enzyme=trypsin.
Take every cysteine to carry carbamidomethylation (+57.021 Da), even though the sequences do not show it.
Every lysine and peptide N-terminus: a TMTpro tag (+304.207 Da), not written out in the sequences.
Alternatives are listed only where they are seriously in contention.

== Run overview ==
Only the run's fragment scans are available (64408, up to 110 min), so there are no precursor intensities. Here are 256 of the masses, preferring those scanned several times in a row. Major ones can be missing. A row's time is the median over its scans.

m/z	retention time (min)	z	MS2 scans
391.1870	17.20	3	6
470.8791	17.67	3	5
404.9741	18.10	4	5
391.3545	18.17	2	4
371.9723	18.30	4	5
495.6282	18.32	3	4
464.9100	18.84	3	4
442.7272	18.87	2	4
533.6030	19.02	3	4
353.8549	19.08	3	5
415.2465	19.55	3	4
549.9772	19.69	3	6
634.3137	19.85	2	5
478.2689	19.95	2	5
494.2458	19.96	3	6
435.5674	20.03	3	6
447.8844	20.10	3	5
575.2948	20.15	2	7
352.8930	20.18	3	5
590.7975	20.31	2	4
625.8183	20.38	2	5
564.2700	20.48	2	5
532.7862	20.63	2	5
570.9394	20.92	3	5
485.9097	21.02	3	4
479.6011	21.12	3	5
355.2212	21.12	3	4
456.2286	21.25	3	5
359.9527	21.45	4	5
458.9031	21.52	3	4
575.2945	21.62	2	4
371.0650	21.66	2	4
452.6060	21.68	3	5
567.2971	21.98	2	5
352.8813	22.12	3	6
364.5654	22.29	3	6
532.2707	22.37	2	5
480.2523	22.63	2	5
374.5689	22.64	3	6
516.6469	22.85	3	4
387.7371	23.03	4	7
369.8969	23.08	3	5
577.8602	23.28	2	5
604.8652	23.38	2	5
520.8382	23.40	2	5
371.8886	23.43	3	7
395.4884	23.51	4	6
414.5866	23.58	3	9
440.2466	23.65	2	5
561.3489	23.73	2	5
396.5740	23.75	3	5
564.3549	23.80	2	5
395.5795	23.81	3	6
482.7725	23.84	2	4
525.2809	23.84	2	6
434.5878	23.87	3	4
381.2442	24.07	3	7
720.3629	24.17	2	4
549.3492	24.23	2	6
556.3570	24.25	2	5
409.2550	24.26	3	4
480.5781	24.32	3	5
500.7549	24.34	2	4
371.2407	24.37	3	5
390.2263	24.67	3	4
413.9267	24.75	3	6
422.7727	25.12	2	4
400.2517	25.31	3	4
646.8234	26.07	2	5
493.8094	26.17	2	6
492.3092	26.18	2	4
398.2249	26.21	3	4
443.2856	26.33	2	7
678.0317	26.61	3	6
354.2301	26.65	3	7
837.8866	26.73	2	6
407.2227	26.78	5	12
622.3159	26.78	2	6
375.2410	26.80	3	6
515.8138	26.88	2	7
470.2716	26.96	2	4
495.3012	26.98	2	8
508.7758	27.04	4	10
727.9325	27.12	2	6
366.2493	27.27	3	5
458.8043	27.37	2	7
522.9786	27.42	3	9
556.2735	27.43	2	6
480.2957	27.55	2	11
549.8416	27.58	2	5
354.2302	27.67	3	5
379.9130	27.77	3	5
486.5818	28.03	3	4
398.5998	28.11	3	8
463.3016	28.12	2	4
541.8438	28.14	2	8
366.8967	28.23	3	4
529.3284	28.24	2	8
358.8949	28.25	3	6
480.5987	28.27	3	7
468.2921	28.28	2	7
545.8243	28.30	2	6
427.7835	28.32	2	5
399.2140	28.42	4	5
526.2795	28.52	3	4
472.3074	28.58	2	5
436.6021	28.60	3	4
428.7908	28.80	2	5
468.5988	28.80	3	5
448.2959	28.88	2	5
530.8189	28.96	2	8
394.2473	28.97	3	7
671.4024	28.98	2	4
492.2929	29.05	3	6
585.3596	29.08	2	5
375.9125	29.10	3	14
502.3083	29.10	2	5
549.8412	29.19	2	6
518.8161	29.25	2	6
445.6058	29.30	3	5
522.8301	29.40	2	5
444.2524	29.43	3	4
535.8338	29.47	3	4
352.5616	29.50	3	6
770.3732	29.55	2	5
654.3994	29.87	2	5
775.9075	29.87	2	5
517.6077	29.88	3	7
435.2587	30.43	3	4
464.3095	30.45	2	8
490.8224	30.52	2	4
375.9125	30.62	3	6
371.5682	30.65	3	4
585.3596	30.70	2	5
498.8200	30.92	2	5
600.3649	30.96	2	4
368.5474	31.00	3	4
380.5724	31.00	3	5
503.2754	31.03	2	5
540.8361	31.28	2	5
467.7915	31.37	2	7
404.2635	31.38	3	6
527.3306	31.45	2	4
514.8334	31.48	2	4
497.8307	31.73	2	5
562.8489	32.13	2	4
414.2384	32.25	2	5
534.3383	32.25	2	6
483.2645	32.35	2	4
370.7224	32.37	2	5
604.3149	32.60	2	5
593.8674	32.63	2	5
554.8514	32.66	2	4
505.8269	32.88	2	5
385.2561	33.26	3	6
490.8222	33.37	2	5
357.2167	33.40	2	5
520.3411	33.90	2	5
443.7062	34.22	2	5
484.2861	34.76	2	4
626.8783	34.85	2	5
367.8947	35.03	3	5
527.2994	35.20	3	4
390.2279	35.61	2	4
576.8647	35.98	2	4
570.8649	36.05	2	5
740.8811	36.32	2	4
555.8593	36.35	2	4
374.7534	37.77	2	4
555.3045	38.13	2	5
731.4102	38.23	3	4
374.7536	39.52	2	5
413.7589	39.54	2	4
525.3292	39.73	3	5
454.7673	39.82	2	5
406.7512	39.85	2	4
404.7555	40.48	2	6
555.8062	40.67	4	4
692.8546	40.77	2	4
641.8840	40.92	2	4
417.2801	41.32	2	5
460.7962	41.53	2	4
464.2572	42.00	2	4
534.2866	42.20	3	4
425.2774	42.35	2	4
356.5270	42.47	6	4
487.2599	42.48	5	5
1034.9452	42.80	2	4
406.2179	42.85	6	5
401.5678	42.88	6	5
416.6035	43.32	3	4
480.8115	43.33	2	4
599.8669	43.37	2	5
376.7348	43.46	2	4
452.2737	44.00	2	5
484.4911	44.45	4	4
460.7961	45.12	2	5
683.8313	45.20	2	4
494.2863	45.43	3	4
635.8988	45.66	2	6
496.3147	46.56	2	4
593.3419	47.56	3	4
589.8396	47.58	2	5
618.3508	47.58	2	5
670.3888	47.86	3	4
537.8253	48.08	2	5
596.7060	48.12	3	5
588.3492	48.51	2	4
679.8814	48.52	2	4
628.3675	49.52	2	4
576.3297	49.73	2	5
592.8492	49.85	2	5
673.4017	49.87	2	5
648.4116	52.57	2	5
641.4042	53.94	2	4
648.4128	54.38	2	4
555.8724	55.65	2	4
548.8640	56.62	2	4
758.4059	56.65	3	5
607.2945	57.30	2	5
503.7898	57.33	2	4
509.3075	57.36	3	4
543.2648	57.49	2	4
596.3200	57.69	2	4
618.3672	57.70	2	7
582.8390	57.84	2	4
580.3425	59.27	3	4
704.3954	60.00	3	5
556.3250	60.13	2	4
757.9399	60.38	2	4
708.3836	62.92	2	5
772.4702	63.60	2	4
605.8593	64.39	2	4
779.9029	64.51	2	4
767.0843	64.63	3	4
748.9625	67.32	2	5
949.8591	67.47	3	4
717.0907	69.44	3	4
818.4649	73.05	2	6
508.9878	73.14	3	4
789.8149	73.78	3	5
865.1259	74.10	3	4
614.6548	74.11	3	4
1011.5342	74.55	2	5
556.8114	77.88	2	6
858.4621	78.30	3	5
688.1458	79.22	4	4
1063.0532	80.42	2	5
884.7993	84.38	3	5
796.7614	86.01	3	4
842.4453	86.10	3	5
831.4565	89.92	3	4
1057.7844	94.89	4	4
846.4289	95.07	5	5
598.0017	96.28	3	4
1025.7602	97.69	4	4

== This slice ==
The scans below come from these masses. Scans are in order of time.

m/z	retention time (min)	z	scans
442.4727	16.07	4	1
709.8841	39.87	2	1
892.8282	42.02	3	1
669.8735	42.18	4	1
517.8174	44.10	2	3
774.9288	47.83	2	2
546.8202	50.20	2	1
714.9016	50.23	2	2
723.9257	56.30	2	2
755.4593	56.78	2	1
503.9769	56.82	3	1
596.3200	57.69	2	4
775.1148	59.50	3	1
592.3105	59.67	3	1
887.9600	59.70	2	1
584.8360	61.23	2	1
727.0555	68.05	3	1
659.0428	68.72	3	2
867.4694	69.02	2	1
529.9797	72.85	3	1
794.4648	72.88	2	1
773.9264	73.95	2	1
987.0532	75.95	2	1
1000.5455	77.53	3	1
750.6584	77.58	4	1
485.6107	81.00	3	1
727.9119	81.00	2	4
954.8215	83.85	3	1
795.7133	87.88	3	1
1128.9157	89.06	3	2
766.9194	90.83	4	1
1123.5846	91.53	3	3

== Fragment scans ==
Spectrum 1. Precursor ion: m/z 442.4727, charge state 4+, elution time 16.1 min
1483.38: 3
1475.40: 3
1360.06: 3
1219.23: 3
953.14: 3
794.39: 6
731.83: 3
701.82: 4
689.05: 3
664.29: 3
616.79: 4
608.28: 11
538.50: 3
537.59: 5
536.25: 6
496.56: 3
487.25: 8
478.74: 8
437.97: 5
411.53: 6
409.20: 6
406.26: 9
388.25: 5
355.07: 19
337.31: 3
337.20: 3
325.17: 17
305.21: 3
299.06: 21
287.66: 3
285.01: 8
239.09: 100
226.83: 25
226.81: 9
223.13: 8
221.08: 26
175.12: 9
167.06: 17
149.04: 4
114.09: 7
Top hit: TEGSDNREENRR
Est. probability: 99%
Peak annotations: y7^3+ at 325.17, y10-NH3^2+ at 608.28, b1 at 406.26, y1 at 175.12, y3^2+ at 223.13, y7^2+ at 487.25, y7-NH3^2+ at 478.74, y8-NH3^2+ at 536.25, y10^3+ at 411.53, b5 at 794.39, precursor-H2O^4+ at 437.97, y10^2+ at 616.79, cleaved tag at 305.21, y4^2+ at 287.66

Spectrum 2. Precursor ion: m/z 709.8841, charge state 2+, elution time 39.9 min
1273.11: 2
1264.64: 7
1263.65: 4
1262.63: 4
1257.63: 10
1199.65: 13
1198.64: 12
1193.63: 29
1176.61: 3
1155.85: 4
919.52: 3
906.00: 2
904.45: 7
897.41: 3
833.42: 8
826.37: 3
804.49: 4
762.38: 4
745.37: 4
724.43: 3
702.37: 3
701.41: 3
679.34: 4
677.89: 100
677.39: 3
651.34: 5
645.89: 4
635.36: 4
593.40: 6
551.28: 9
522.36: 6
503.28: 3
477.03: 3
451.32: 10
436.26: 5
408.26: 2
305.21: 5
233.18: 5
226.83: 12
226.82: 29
Top hit: MDQM[Oxidation]AAK
Est. probability: 99%
Peak annotations: precursor-CH4SO^2+ at 677.89, y1 at 451.32, b2 at 551.28, b5-CH4SO at 833.42, b6-CH4SO at 904.45, y2 at 522.36, y3 at 593.40, b1 at 436.26, a3 at 651.34, cleaved tag at 305.21, y5-CH4SO at 804.49, b4-CH4SO at 762.38, b3 at 679.34, b4 at 826.37, y6-CH4SO at 919.52, b5 at 897.41, a1 at 408.26

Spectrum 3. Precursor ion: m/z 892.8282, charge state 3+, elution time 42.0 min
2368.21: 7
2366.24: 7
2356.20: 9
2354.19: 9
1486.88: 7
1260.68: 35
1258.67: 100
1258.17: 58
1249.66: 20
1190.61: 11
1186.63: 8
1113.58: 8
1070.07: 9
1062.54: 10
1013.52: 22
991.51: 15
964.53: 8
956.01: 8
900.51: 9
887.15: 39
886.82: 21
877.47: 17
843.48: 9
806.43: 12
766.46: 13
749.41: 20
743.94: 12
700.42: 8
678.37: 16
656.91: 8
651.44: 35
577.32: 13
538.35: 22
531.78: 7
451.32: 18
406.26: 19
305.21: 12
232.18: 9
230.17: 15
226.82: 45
Top hit: TGNTAGANAQSSNKDLSK
Est. probability: 99%
Peak annotations: precursor-NH3^3+ at 887.15, y3 at 651.44, y2 at 538.35, b15^2+ at 1013.52, precursor-H2O^3+ at 886.82, b5 at 749.41, b1 at 406.26, y1 at 451.32, b7 at 877.47, b4 at 678.37, b8 at 991.51, b3 at 577.32, y4 at 766.46, y8^2+ at 743.94, cleaved tag at 305.21, b6 at 806.43, b10 at 1190.61, b9 at 1062.54, y10^2+ at 843.48, b16^2+ at 1070.07, y11^2+ at 900.51, b14^2+ at 956.01, y13^2+ at 964.53, y7^2+ at 700.42, y6^2+ at 656.91, b17^2+ at 1113.58, y8 at 1486.88

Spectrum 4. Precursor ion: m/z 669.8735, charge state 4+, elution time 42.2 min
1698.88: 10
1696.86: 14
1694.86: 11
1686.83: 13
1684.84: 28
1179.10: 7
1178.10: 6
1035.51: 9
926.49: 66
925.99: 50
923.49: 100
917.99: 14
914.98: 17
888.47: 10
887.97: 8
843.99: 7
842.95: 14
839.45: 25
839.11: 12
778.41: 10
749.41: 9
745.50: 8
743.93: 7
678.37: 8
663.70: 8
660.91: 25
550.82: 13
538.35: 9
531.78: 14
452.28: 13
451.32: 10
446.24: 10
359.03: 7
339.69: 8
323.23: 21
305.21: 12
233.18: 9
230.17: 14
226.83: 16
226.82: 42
Same neutral mass as scan 3, at another charge and at about the same time. Recurring here: that scan's b4, b5, y1, y2 and y8^2+.
Top hit: TGNTAGANAQSSNKDLSK
Est. probability: 90%
Peak annotations: cleaved tag at 305.21, y1 at 451.32, b5 at 749.41, y2 at 538.35, b4 at 678.37, y8^2+ at 743.93

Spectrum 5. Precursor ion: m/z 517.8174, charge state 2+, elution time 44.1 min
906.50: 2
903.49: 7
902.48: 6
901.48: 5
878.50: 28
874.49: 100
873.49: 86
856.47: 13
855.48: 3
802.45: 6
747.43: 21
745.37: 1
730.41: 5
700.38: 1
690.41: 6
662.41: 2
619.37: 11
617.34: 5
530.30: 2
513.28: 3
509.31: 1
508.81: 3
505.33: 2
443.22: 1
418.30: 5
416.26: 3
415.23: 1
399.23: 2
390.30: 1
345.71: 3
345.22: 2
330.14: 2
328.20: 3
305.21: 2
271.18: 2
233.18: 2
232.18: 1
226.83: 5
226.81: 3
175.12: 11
Top hit: LSNAGIR
Est. probability: 99%
Peak annotations: b5 at 747.43, y1 at 175.12, b3 at 619.37, b4 at 690.41, y6 at 617.34, b1 at 418.30, y5-NH3 at 513.28, y4 at 416.26, y3-NH3 at 328.20, precursor-H2O^2+ at 508.81, y3 at 345.22, y5 at 530.30, b2 at 505.33, y2-NH3 at 271.18, cleaved tag at 305.21, int SNAG at 330.14, y4-NH3 at 399.23, a4 at 662.41, a1 at 390.30, precursor-NH3^2+ at 509.31

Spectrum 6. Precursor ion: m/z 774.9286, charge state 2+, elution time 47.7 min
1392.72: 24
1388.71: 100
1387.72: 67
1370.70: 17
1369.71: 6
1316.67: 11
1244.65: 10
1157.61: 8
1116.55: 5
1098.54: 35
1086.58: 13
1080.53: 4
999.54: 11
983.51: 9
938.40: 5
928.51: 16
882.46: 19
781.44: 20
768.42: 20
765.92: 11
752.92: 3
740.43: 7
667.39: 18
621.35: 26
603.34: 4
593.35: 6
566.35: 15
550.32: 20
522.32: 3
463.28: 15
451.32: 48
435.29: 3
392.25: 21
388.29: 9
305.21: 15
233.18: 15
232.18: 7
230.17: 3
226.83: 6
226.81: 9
Top hit: SASAFNTDK
Est. probability: 99%
Peak annotations: y1 at 451.32, b8 at 1098.54, b4 at 621.35, b1 at 392.25, y4 at 781.44, b5 at 768.42, b3 at 550.32, b6 at 882.46, y3 at 667.39, y5 at 928.51, cleaved tag at 305.21, y2 at 566.35, b2 at 463.28, y7 at 1086.58, y6 at 999.54, precursor-H2O^2+ at 765.92, b7 at 983.51, y8 at 1157.61, a5 at 740.43, a4 at 593.35, b4-H2O at 603.34, b8-H2O at 1080.53, a3 at 522.32, a2 at 435.29

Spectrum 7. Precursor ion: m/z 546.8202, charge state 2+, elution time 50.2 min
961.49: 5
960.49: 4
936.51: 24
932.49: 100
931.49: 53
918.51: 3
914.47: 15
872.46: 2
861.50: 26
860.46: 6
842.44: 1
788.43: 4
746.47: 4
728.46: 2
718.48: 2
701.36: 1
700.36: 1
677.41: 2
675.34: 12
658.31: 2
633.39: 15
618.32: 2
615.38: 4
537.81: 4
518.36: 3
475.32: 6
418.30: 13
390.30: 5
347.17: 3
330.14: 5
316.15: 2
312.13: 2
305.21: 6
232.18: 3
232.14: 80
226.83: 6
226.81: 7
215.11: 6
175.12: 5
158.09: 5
Top hit: LGASLDGR
Est. probability: 99%
Peak annotations: y2 at 232.14, b6 at 861.50, b4 at 633.39, b1 at 418.30, y7 at 675.34, b2 at 475.32, y2-NH3 at 215.11, cleaved tag at 305.21, y1 at 175.12, y1-NH3 at 158.09, a1 at 390.30, y3-NH3 at 330.14, b4-H2O at 615.38, precursor-H2O^2+ at 537.81, b5 at 746.47, a3 at 518.36, y3 at 347.17, a5 at 718.48, b5-H2O at 728.46, y6 at 618.32, y7-NH3 at 658.31, int SLD at 316.15

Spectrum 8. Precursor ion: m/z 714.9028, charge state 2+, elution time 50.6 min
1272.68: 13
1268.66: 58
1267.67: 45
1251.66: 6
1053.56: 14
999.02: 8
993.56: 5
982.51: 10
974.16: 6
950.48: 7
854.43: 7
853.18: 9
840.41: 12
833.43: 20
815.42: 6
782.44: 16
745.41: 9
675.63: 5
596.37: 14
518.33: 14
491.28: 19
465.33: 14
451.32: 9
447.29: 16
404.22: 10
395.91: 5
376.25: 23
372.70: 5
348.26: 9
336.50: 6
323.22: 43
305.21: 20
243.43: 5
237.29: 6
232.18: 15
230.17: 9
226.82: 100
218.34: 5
Top hit: unidentified

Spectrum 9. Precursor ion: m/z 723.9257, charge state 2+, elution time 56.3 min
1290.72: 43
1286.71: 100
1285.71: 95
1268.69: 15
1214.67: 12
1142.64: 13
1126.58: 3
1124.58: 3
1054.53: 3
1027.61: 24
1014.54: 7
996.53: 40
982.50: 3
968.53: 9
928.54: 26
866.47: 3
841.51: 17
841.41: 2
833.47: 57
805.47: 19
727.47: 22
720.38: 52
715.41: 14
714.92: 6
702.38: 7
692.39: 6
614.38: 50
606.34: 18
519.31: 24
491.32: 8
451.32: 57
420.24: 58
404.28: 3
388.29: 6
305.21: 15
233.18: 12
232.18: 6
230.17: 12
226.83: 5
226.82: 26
Top hit: DVSNLYK
Est. probability: 99%
Peak annotations: b1 at 420.24, b5 at 833.47, y1 at 451.32, b4 at 720.38, y2 at 614.38, b6 at 996.53, y5 at 928.54, b2 at 519.31, y6 at 1027.61, y3 at 727.47, a5 at 805.47, b3 at 606.34, y4 at 841.51, cleaved tag at 305.21, precursor-NH3^2+ at 715.41, a6 at 968.53, a2 at 491.32, b4-H2O at 702.38, a4 at 692.39, precursor-H2O^2+ at 714.92

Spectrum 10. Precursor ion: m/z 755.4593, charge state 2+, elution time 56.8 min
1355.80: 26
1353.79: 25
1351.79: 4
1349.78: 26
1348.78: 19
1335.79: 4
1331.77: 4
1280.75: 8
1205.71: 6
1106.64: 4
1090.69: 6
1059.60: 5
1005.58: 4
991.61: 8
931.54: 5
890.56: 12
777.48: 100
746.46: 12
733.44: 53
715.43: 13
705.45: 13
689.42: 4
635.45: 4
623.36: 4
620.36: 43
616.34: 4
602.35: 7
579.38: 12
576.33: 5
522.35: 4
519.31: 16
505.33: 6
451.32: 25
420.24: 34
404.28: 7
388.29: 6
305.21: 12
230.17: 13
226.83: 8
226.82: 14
Top hit: DVTLPTQK
Est. probability: 99%
Peak annotations: y4 at 777.48, b4 at 733.44, b3 at 620.36, b1 at 420.24, y1 at 451.32, b2 at 519.31, b4-H2O at 715.43, a4 at 705.45, precursor-H2O^2+ at 746.46, cleaved tag at 305.21, y5 at 890.56, y2 at 579.38, y6 at 991.61, b3-H2O at 602.35, y7 at 1090.69, b6 at 931.54, b7 at 1059.60

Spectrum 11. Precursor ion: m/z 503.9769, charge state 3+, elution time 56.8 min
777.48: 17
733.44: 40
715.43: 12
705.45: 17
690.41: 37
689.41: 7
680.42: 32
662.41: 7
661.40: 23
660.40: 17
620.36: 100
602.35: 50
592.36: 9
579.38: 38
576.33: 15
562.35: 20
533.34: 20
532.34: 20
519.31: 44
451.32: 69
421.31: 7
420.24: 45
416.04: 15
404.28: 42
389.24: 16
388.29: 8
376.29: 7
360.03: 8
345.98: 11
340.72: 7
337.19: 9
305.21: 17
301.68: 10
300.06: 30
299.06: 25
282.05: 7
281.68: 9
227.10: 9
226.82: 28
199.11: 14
The same neutral mass as scan 10, at another charge and at about the same time. Shared peaks include that scan's b1, b2, b3, b4, y1, y2 and y4.
Top hit: DVTLPTQK
Est. probability: 99%
Peak annotations: b3 at 620.36, y1 at 451.32, b3-H2O at 602.35, b1 at 420.24, b2 at 519.31, b4 at 733.44, y2 at 579.38, y3 at 680.42, y2-NH3 at 562.35, y4 at 777.48, a4 at 705.45, cleaved tag at 305.21, y4^2+ at 389.24, int PT at 199.11, b4-H2O at 715.43, a3 at 592.36, y2-NH3^2+ at 281.68, y3-H2O at 662.41, y3^2+ at 340.72

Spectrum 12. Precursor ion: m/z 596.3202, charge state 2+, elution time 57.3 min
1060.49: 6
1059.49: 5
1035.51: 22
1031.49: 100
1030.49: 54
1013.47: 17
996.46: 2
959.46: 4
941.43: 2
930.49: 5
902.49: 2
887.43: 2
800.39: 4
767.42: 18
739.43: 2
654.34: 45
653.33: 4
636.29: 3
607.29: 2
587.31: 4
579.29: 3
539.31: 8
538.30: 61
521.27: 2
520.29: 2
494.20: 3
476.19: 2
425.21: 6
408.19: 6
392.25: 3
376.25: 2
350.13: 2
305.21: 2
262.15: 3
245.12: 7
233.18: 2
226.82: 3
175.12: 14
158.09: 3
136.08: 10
Top hit: SFDIYSR
Est. probability: 99%
Peak annotations: y4 at 538.30, b3 at 654.34, b4 at 767.42, y1 at 175.12, Y immonium at 136.08, y2-NH3 at 245.12, y3-NH3 at 408.19, y3 at 425.21, b5 at 930.49, precursor-H2O^2+ at 587.31, y5 at 653.33, y6 at 800.39, b1 at 392.25, y2 at 262.15, y1-NH3 at 158.09, y5-NH3 at 636.29, a4 at 739.43, y4-H2O at 520.29, cleaved tag at 305.21, a5 at 902.49, y4-NH3 at 521.27

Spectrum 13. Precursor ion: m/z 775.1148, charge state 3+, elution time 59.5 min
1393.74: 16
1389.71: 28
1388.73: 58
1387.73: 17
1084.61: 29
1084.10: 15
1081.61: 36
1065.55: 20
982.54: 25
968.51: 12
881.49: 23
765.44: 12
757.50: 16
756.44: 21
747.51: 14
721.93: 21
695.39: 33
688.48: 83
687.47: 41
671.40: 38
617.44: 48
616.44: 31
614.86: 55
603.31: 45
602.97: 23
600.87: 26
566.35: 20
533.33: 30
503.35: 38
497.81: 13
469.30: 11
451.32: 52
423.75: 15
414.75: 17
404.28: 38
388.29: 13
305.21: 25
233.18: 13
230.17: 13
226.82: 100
Top hit: KAEGAYLTSVEDK
Est. probability: 99%
Peak annotations: b6^2+ at 614.86, y1 at 451.32, b7^2+ at 671.40, y3 at 695.39, b5^2+ at 533.33, y6 at 982.54, cleaved tag at 305.21, y5 at 881.49, b8^2+ at 721.93, b9-H2O^2+ at 756.44, y2 at 566.35, b4^2+ at 497.81, b9^2+ at 765.44, b3^2+ at 469.30

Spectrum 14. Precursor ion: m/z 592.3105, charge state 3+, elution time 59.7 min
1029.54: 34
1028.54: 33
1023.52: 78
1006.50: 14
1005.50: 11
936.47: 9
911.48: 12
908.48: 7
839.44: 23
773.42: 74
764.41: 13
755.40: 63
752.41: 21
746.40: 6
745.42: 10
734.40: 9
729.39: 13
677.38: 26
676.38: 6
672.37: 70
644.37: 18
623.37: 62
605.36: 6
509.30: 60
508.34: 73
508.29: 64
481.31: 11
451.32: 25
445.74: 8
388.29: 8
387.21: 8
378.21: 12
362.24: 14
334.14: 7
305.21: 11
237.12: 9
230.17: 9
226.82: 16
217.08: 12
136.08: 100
Top hit: GFYTYSEDGK
Est. probability: 99%
Peak annotations: Y immonium at 136.08, b4 at 773.42, y2 at 508.34, b3 at 672.37, b4-H2O at 755.40, y3 at 623.37, b2 at 509.30, y1 at 451.32, y5 at 839.44, y4 at 752.41, a3 at 644.37, b1 at 362.24, b6-H2O isotope at 1006.50, int SE at 217.08, b6-H2O at 1005.50, a2 at 481.31, cleaved tag at 305.21, a4 at 745.42, y4-H2O at 734.40, b5 at 936.47, a5 at 908.48, y3-H2O at 605.36
Looks chimeric with: GSLDSFVR (2+), giving y4 at 508.29, b4 at 677.38, b5 at 764.41, b6 at 911.48

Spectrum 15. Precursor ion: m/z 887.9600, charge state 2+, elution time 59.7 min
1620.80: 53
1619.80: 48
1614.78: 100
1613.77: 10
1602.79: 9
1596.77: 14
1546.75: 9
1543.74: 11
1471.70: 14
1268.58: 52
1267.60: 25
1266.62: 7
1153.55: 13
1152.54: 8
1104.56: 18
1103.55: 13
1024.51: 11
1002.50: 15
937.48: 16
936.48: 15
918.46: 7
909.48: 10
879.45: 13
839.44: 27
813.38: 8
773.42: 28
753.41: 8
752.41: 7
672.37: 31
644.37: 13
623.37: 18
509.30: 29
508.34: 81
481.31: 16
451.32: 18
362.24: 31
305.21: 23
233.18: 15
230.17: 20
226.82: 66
Same neutral mass as scan 14, in a different charge state and at about the same time. Shared peaks include that scan's b3, b4, b5, y1, y2, y3, y4 and y5.
Top hit: GFYTYSEDGK
Est. probability: 99%
Peak annotations: y2 at 508.34, b3 at 672.37, b1 at 362.24, b2 at 509.30, b4 at 773.42, y5 at 839.44, cleaved tag at 305.21, y3 at 623.37, y1 at 451.32, a2 at 481.31, b5 isotope at 937.48, y6 at 1002.50, b5 at 936.48, y7 at 1103.55, a3 at 644.37, precursor-NH3^2+ at 879.45, b7 at 1152.54, y4 at 752.41, y8 at 1266.62, b5-H2O at 918.46

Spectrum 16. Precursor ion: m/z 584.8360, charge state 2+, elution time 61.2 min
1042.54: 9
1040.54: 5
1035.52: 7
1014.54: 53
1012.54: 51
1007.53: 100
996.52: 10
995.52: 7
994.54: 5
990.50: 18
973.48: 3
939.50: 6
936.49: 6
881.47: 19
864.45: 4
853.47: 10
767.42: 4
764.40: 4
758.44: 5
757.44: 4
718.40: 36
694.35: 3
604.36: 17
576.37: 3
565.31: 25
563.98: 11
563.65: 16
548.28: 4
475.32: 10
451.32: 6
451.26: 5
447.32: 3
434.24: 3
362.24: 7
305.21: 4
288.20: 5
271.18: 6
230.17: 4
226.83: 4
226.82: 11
Top hit: GIENYLR
Est. probability: 99%
Peak annotations: b4 at 718.40, y4 at 565.31, b5 at 881.47, b3 at 604.36, b2 at 475.32, a5 at 853.47, b1 at 362.24, y2-NH3 at 271.18, y3 at 451.26, y2 at 288.20, b5-NH3 at 864.45, y4-NH3 at 548.28, cleaved tag at 305.21, y5 at 694.35, y3-NH3 at 434.24, a2 at 447.32, a3 at 576.37

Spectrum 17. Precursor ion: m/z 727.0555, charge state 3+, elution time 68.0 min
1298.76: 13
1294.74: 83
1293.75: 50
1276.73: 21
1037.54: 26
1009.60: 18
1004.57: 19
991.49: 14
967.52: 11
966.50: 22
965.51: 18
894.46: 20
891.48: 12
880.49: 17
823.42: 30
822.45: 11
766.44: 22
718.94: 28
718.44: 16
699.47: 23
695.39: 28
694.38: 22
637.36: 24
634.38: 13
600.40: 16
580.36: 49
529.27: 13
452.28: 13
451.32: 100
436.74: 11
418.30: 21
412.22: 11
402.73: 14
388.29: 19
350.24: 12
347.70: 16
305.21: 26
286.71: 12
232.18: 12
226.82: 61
Top hit: IN[Deamidated]TTSSQVYNWEK
Est. probability: 95%
Peak annotations: y1 at 451.32, y2 at 580.36, b7 at 1037.54, cleaved tag at 305.21, y3 at 766.44, b1 at 418.30, y4 at 880.49, b3 at 634.38, b6-H2O at 891.48, b5 at 822.45

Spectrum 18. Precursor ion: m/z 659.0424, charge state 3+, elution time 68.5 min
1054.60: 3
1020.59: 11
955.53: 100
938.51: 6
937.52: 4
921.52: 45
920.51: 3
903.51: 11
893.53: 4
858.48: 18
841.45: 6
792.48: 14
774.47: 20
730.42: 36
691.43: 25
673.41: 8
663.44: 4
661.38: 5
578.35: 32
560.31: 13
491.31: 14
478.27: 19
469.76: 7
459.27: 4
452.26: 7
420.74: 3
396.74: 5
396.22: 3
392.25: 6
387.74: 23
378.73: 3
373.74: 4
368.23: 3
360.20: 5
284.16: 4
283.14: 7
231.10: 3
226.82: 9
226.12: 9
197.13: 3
Top hit: SVSLTEVPQGLTVQGR
Est. probability: 99%
Peak annotations: y9 at 955.53, b6 at 921.52, y7 at 730.42, b3 at 578.35, b4 at 691.43, b5-H2O at 774.47, y9^2+ at 478.27, y8 at 858.48, b5 at 792.48, b2 at 491.31, y5 at 560.31, b7 at 1020.59, b6-H2O at 903.51, int PQ at 226.12, y9-NH3^2+ at 469.76, int PQG at 283.14, y9-NH3 at 938.51, y8-NH3 at 841.45, b1 at 392.25, y3 at 360.20, a6 at 893.53, y4 at 459.27, a4 at 663.44, y9-H2O at 937.52, int PQGL at 396.22, y8-H2O^2+ at 420.74, int VP at 197.13, int TE at 231.10, y10 at 1054.60

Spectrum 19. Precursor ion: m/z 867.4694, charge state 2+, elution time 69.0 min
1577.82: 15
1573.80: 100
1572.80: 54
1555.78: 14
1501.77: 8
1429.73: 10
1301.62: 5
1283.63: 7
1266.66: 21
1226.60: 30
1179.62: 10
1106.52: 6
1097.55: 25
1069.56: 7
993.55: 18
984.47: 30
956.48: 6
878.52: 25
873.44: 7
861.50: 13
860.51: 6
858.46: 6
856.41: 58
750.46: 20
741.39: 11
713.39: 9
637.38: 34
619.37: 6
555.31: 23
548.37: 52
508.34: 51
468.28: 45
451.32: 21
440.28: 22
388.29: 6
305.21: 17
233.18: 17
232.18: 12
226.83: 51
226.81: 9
Top hit: YSWDQLEGK
Est. probability: 99%
Peak annotations: b4 at 856.41, y2 at 508.34, b1 at 468.28, y3 at 637.38, b7 at 1226.60, b5 at 984.47, y5 at 878.52, b6 at 1097.55, b2 at 555.31, a1 at 440.28, y1 at 451.32, y8 at 1266.66, y4 at 750.46, y6 at 993.55, cleaved tag at 305.21, y5-NH3 at 861.50, b3 at 741.39, y7 at 1179.62, a3 at 713.39, a6 at 1069.56, b8 at 1283.63, precursor-H2O^2+ at 858.46, a5 at 956.48, y3-H2O at 619.37, y5-H2O at 860.51

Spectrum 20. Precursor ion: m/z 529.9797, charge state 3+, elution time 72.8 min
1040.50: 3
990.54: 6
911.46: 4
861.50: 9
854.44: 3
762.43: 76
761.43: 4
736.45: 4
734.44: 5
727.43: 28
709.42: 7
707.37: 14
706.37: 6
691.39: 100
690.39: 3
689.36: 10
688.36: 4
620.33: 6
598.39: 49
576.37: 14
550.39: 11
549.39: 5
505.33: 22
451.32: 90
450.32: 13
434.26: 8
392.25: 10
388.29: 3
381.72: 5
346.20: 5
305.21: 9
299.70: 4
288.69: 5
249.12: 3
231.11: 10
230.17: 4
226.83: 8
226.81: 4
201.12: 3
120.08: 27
Top hit: SLADAVEFK
Est. probability: 99%
Peak annotations: b4 at 691.39, y1 at 451.32, b5 at 762.43, y2 at 598.39, y3 at 727.43, F immonium at 120.08, b2 at 505.33, b3 at 576.37, b1 at 392.25, b6 at 861.50, cleaved tag at 305.21, y3-H2O at 709.42, b7 at 990.54, a5 at 734.44, y2^2+ at 299.70
Looks chimeric with: EWSFGEVK (3+), giving y2 at 550.39, b2 at 620.33, b3 at 707.37, y4 at 736.45, b4 at 854.44, b5 at 911.46, b6 at 1040.50

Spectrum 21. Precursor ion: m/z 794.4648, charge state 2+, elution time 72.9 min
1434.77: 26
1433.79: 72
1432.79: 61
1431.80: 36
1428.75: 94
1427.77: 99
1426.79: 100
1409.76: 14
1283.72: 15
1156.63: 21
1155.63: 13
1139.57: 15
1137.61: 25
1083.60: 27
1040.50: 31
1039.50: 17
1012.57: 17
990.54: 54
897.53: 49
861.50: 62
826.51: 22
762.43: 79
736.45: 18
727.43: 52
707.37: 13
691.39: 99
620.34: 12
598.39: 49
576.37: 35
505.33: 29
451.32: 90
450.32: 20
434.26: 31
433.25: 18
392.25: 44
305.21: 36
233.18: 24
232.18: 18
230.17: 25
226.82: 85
Same neutral mass as scan 20, in a different charge state and at about the same time. Shared peaks include that scan's b3, b4, b5, b6, b7, y1, y2 and y3.
Top hit: SLADAVEFK
Est. probability: 99%
Peak annotations: b4 at 691.39, y1 at 451.32, b5 at 762.43, b6 at 861.50, b7 at 990.54, y3 at 727.43, y2 at 598.39, y5 at 897.53, b1 at 392.25, cleaved tag at 305.21, b3 at 576.37, b2 at 505.33, y7 at 1083.60, b8 at 1137.61
Looks chimeric with: EWSFGEVK (2+), giving b2 at 620.34, b3 at 707.37, y4 at 736.45, b6 at 1040.50, b7 at 1139.57, y7 at 1156.63

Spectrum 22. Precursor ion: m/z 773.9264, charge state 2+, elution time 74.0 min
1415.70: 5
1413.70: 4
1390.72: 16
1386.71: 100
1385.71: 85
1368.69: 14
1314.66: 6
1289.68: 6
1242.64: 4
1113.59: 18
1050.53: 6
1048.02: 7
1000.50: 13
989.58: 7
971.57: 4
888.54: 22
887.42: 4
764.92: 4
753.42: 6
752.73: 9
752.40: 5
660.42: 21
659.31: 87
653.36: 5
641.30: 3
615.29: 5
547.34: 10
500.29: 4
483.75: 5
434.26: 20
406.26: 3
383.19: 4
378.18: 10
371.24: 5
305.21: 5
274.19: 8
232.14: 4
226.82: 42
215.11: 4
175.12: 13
Top hit: Q[Deamidated]ILLDTYYGR
Est. probability: 99%
Peak annotations: y5 at 659.31, b5 at 888.54, b3 at 660.42, b1 at 434.26, y9 at 1113.59, y1 at 175.12, y8 at 1000.50, b2 at 547.34, y3-NH3 at 378.18, b6 at 989.58, cleaved tag at 305.21, y7 at 887.42, precursor-H2O^2+ at 764.92, b6-H2O at 971.57, y2 at 232.14, y2-NH3 at 215.11, y5-H2O at 641.30, a1 at 406.26

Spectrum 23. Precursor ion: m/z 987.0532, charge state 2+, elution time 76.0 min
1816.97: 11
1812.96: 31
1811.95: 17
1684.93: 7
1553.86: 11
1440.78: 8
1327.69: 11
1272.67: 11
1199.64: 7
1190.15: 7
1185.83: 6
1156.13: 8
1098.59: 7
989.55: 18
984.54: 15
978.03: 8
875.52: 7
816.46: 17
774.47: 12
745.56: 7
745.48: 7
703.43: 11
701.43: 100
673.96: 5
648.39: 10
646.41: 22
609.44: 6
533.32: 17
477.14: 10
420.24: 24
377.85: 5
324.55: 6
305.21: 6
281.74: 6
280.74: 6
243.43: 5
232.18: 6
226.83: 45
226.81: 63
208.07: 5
Top hit: DLLGATNPAN[Deamidated]ALAGTLR
Est. probability: 99%
Peak annotations: y7 at 701.43, b1 at 420.24, b3 at 646.41, b7 at 989.55, y8 at 816.46, b2 at 533.32, y10 at 984.54, b5 at 774.47, y14 at 1327.69, b4 at 703.43, b10 at 1272.67, y16 at 1553.86, y15 at 1440.78, y11 at 1098.59, b6 at 875.52, y12 at 1199.64, cleaved tag at 305.21

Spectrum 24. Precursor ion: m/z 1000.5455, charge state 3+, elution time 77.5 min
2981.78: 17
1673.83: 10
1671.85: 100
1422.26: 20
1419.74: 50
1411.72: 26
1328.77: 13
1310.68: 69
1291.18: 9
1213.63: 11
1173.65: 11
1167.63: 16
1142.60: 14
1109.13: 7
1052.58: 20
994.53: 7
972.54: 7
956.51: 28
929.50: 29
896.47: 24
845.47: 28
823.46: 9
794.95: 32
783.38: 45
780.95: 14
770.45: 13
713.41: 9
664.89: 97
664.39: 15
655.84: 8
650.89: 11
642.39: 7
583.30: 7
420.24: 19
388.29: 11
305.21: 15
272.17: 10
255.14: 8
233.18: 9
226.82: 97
Top hit: DYAEIKPYTPAWGEQITGVPR
Est. probability: 99%
Peak annotations: y15 at 1671.85, b6^2+ at 664.89, y12 at 1310.68, b4 at 783.38, b8^2+ at 794.95, y9 at 956.51, b9^2+ at 845.47, y13 at 1411.72, b5 at 896.47, y16^2+ at 1052.58, b1 at 420.24, cleaved tag at 305.21, y10 at 1142.60, b6 at 1328.77, y7 at 770.45, y18^2+ at 1173.65, y11 at 1213.63, y2 at 272.17, b7^2+ at 713.41, y2-NH3 at 255.14, y12^2+ at 655.84, precursor-H2O^3+ at 994.53, b2 at 583.30, y17^2+ at 1109.13, y6 at 642.39

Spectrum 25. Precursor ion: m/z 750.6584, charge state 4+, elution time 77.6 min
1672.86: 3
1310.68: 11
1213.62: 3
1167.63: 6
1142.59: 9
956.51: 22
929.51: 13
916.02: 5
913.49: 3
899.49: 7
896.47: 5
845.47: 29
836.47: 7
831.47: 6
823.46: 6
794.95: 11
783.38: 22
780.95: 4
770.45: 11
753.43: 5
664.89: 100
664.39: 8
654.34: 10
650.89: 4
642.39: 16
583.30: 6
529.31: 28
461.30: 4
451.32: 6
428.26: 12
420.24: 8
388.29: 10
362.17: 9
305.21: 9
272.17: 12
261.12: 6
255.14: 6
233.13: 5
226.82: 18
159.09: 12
The same neutral mass as scan 24, in a different charge state and at about the same time. Shared peaks include scan 24's b9^2+, y2, y6, y7, y9, y10, y11 and y12.
Top hit: DYAEIKPYTPAWGEQITGVPR
Est. probability: 99%
Peak annotations: b6^2+ at 664.89, b9^2+ at 845.47, y5 at 529.31, y9 at 956.51, b4 at 783.38, y6 at 642.39, b11^2+ at 929.51, y4 at 428.26, W immonium at 159.09, y2 at 272.17, y12 at 1310.68, b8^2+ at 794.95, y7 at 770.45, b3 at 654.34, y10 at 1142.59, int PYT at 362.17, cleaved tag at 305.21, b1 at 420.24, b9-H2O^2+ at 836.47, y8 at 899.49, b2 at 583.30, int PY at 261.12, y2-NH3 at 255.14, b5 at 896.47, int PY-CO at 233.13, y7-NH3 at 753.43, y11 at 1213.62

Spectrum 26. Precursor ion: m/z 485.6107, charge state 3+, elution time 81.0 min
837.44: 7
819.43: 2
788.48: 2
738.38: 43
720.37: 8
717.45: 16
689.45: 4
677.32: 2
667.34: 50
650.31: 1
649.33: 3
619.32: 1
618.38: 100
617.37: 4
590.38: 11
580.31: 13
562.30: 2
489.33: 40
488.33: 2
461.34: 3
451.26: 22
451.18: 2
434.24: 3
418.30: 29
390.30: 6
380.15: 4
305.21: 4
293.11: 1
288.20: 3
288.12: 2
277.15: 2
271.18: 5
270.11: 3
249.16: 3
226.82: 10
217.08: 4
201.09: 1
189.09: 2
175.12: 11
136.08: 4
Top hit: LAEVASEYLR
Est. probability: 99%
Peak annotations: b3 at 618.38, y5 at 667.34, y6 at 738.38, b2 at 489.33, b1 at 418.30, y3 at 451.26, b4 at 717.45, y4 at 580.31, a3 at 590.38, y1 at 175.12, y6-H2O at 720.37, y7 at 837.44, a1 at 390.30, y2-NH3 at 271.18, cleaved tag at 305.21, int SE at 217.08, Y immonium at 136.08, int SEY at 380.15, a4 at 689.45, y3-NH3 at 434.24, y2 at 288.20, int YL-CO at 249.16, a2 at 461.34, y5-H2O at 649.33, int ASE-H2O at 270.11, int SE-CO at 189.09, y4-H2O at 562.30, b5 at 788.48, int ASE at 288.12, int YL at 277.15, y7-H2O at 819.43, int ASEY at 451.18, int EY at 293.11, int AE at 201.09, y5-NH3 at 650.31

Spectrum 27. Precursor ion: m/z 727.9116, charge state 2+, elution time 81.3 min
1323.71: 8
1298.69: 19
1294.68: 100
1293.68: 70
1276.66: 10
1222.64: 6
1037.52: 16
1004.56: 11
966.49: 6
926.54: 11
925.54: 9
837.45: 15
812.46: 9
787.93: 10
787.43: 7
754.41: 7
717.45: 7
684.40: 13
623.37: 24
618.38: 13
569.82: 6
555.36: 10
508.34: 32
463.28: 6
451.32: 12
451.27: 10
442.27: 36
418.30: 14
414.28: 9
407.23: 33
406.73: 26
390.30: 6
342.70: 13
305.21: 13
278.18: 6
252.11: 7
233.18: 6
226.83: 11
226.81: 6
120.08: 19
The same neutral mass as scan 26, in a different charge state and at about the same time. Shared peaks include that scan's b1, b3, b4, y3 and y7.
Top hit: LAEVASEYLR
Est. probability: 99%
Peak annotations: y9 at 1037.52, y7 at 837.45, b1 at 418.30, b3 at 618.38, cleaved tag at 305.21, b7 at 1004.56, y3 at 451.27, b4 at 717.45, y8 at 966.49, a1 at 390.30
Looks chimeric with: HLEQLPDLAHNVETFTMDGK (4+), giving y1 at 451.32, y2 at 508.34, b2 at 555.36, y3 at 623.37, b3 at 684.40, y4 at 754.41, b4 at 812.46, b5 at 925.54

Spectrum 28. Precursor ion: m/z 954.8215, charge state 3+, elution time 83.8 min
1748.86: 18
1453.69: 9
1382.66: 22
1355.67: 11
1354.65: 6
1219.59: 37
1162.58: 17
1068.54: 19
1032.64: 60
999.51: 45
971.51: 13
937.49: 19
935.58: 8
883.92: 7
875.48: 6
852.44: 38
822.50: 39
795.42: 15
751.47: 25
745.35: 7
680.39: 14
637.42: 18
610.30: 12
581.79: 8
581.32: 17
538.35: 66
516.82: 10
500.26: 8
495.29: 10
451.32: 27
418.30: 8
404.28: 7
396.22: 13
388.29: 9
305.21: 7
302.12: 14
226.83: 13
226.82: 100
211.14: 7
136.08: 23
Top hit: FEVDGFYGYAM[Oxidation]TEPIANVSK
Est. probability: 99%
Peak annotations: y2 at 538.35, y7 at 1032.64, b6 at 999.51, y5 at 822.50, b5 at 852.44, b8 at 1219.59, y1 at 451.32, y4 at 751.47, Y immonium at 136.08, b9 at 1382.66, y3 at 637.42, b7 at 1162.58, b2 at 581.32, b4 at 795.42, b3 at 680.39, a6 at 971.51, int PIAN at 396.22, int PIANV at 495.29, y7^2+ at 516.82, b10 at 1453.69, y6 at 935.58, int PI at 211.14, cleaved tag at 305.21

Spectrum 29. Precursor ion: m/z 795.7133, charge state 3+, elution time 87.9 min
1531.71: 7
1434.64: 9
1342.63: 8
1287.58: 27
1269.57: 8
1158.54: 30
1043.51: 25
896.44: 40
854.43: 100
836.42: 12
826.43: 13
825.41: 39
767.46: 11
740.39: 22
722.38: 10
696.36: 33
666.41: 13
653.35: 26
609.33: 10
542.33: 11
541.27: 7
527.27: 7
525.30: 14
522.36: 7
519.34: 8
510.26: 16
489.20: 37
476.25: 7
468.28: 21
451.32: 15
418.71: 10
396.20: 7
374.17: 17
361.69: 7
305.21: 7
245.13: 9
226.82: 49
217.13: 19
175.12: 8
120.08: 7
Top hit: YGQSNPFEDFAESVTAYR
Est. probability: 99%
Peak annotations: b5 at 854.43, y8 at 896.44, y7 at 825.41, int PFED at 489.20, y6 at 696.36, y10 at 1158.54, y11 at 1287.58, b3 at 653.35, y9 at 1043.51, b4 at 740.39, b1 at 468.28, int PF-CO at 217.13, int PFE at 374.17, y4 at 510.26, b2 at 525.30, a5 at 826.43, b5-H2O at 836.42, y5 at 609.33, b4-H2O at 722.38, y12 at 1434.64, int PF at 245.13, y1 at 175.12, y11-H2O at 1269.57, b9 at 1342.63, F immonium at 120.08, y13 at 1531.71, cleaved tag at 305.21

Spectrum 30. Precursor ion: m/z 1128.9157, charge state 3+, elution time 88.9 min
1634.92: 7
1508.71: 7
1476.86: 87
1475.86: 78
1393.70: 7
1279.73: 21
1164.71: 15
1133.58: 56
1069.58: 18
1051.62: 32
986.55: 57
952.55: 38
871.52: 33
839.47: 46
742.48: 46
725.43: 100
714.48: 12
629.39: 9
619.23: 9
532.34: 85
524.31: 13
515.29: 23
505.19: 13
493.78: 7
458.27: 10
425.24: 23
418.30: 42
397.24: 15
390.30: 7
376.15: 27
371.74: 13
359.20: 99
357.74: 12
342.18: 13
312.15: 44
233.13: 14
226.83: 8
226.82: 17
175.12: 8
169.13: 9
Top hit: INPIEDM[Oxidation]PYDENGTPVDIVLNPLGVPSR
Est. probability: 99%
Peak annotations: y7 at 725.43, y3 at 359.20, y14 isotope at 1476.86, b2 at 532.34, y14 at 1475.86, b6 at 986.55, b7 at 1133.58, y8 at 839.47, b4 at 742.48, int PVD at 312.15, b1 at 418.30, y9 at 952.55, b5 at 871.52, y10 at 1051.62, int PYD at 376.15, int PVDI at 425.24, y5 at 515.29, y12 at 1279.73, b7-CH4SO at 1069.58, y11 at 1164.71, y3-NH3 at 342.18, int IEDM[Oxidation] at 505.19, int PVDIV at 524.31, a4 at 714.48, y4 at 458.27, int PYDEN at 619.23, b3 at 629.39, y1 at 175.12, a1 at 390.30, b10 at 1508.71, b9 at 1393.70

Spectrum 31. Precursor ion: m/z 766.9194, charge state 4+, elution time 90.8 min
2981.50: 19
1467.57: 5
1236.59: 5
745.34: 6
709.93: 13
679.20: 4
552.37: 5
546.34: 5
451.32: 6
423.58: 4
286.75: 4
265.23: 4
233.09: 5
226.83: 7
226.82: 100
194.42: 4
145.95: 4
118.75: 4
Top hit: none found

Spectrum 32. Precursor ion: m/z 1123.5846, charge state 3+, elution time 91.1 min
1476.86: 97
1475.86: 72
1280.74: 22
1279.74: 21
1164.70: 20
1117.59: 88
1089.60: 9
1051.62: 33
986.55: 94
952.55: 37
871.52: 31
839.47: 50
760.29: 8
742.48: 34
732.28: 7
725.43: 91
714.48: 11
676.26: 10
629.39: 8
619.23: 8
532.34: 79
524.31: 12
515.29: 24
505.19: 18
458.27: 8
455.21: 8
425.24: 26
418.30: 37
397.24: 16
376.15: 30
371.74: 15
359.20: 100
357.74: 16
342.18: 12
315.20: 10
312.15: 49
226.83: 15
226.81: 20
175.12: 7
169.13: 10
Compared with scan 30, this peptide measures about 15.99 Da lighter. Shared peaks include scan 30's y5, y7, y8, y9, y10, y11, y12 and y14. Moved by the same mass: scan 30's b7 to 1117.59.
Top hit: INPIEDMPYDENGTPVDIVLNPLGVPSR
Est. probability: 99%
Peak annotations: y3 at 359.20, y14 isotope at 1476.86, b6 at 986.55, y7 at 725.43, b7 at 1117.59, b2 at 532.34, y14 at 1475.86, y8 at 839.47, int PVD at 312.15, b1 at 418.30, y9 at 952.55, b4 at 742.48, y10 at 1051.62, b5 at 871.52, int PYD at 376.15, int PVDI at 425.24, y5 at 515.29, y12 isotope at 1280.74, y12 at 1279.74, y11 at 1164.70, int PYDE at 505.19, int PVDIV at 524.31, y3-NH3 at 342.18, a4 at 714.48, int PYDENG at 676.26, a7 at 1089.60, int PIED at 455.21, int PYDEN at 619.23, y4 at 458.27, b3 at 629.39, y1 at 175.12

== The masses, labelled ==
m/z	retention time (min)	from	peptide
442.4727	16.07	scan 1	TEGSDNREENRR
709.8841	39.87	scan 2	MDQM[Oxidation]AAK
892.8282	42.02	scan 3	TGNTAGANAQSSNKDLSK
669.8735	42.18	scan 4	TGNTAGANAQSSNKDLSK
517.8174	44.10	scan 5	LSNAGIR
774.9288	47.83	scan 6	SASAFNTDK
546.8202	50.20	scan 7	LGASLDGR
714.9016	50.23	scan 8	not assigned
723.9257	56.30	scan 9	DVSNLYK
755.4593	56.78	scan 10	DVTLPTQK
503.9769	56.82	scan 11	DVTLPTQK
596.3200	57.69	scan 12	SFDIYSR
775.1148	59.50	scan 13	KAEGAYLTSVEDK
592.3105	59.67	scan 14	GFYTYSEDGK
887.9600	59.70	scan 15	GFYTYSEDGK
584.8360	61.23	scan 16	GIENYLR
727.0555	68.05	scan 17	IN[Deamidated]TTSSQVYNWEK
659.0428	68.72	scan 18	SVSLTEVPQGLTVQGR
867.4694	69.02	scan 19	YSWDQLEGK
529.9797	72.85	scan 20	SLADAVEFK
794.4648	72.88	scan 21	SLADAVEFK
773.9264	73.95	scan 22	Q[Deamidated]ILLDTYYGR
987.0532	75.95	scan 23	DLLGATNPAN[Deamidated]ALAGTLR
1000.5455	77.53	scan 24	DYAEIKPYTPAWGEQITGVPR
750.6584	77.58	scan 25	DYAEIKPYTPAWGEQITGVPR
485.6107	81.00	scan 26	LAEVASEYLR
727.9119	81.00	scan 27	LAEVASEYLR
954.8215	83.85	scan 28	FEVDGFYGYAM[Oxidation]TEPIANVSK
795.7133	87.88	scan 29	YGQSNPFEDFAESVTAYR
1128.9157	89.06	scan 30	INPIEDM[Oxidation]PYDENGTPVDIVLNPLGVPSR
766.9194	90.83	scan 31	not assigned
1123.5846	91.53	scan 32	INPIEDMPYDENGTPVDIVLNPLGVPSR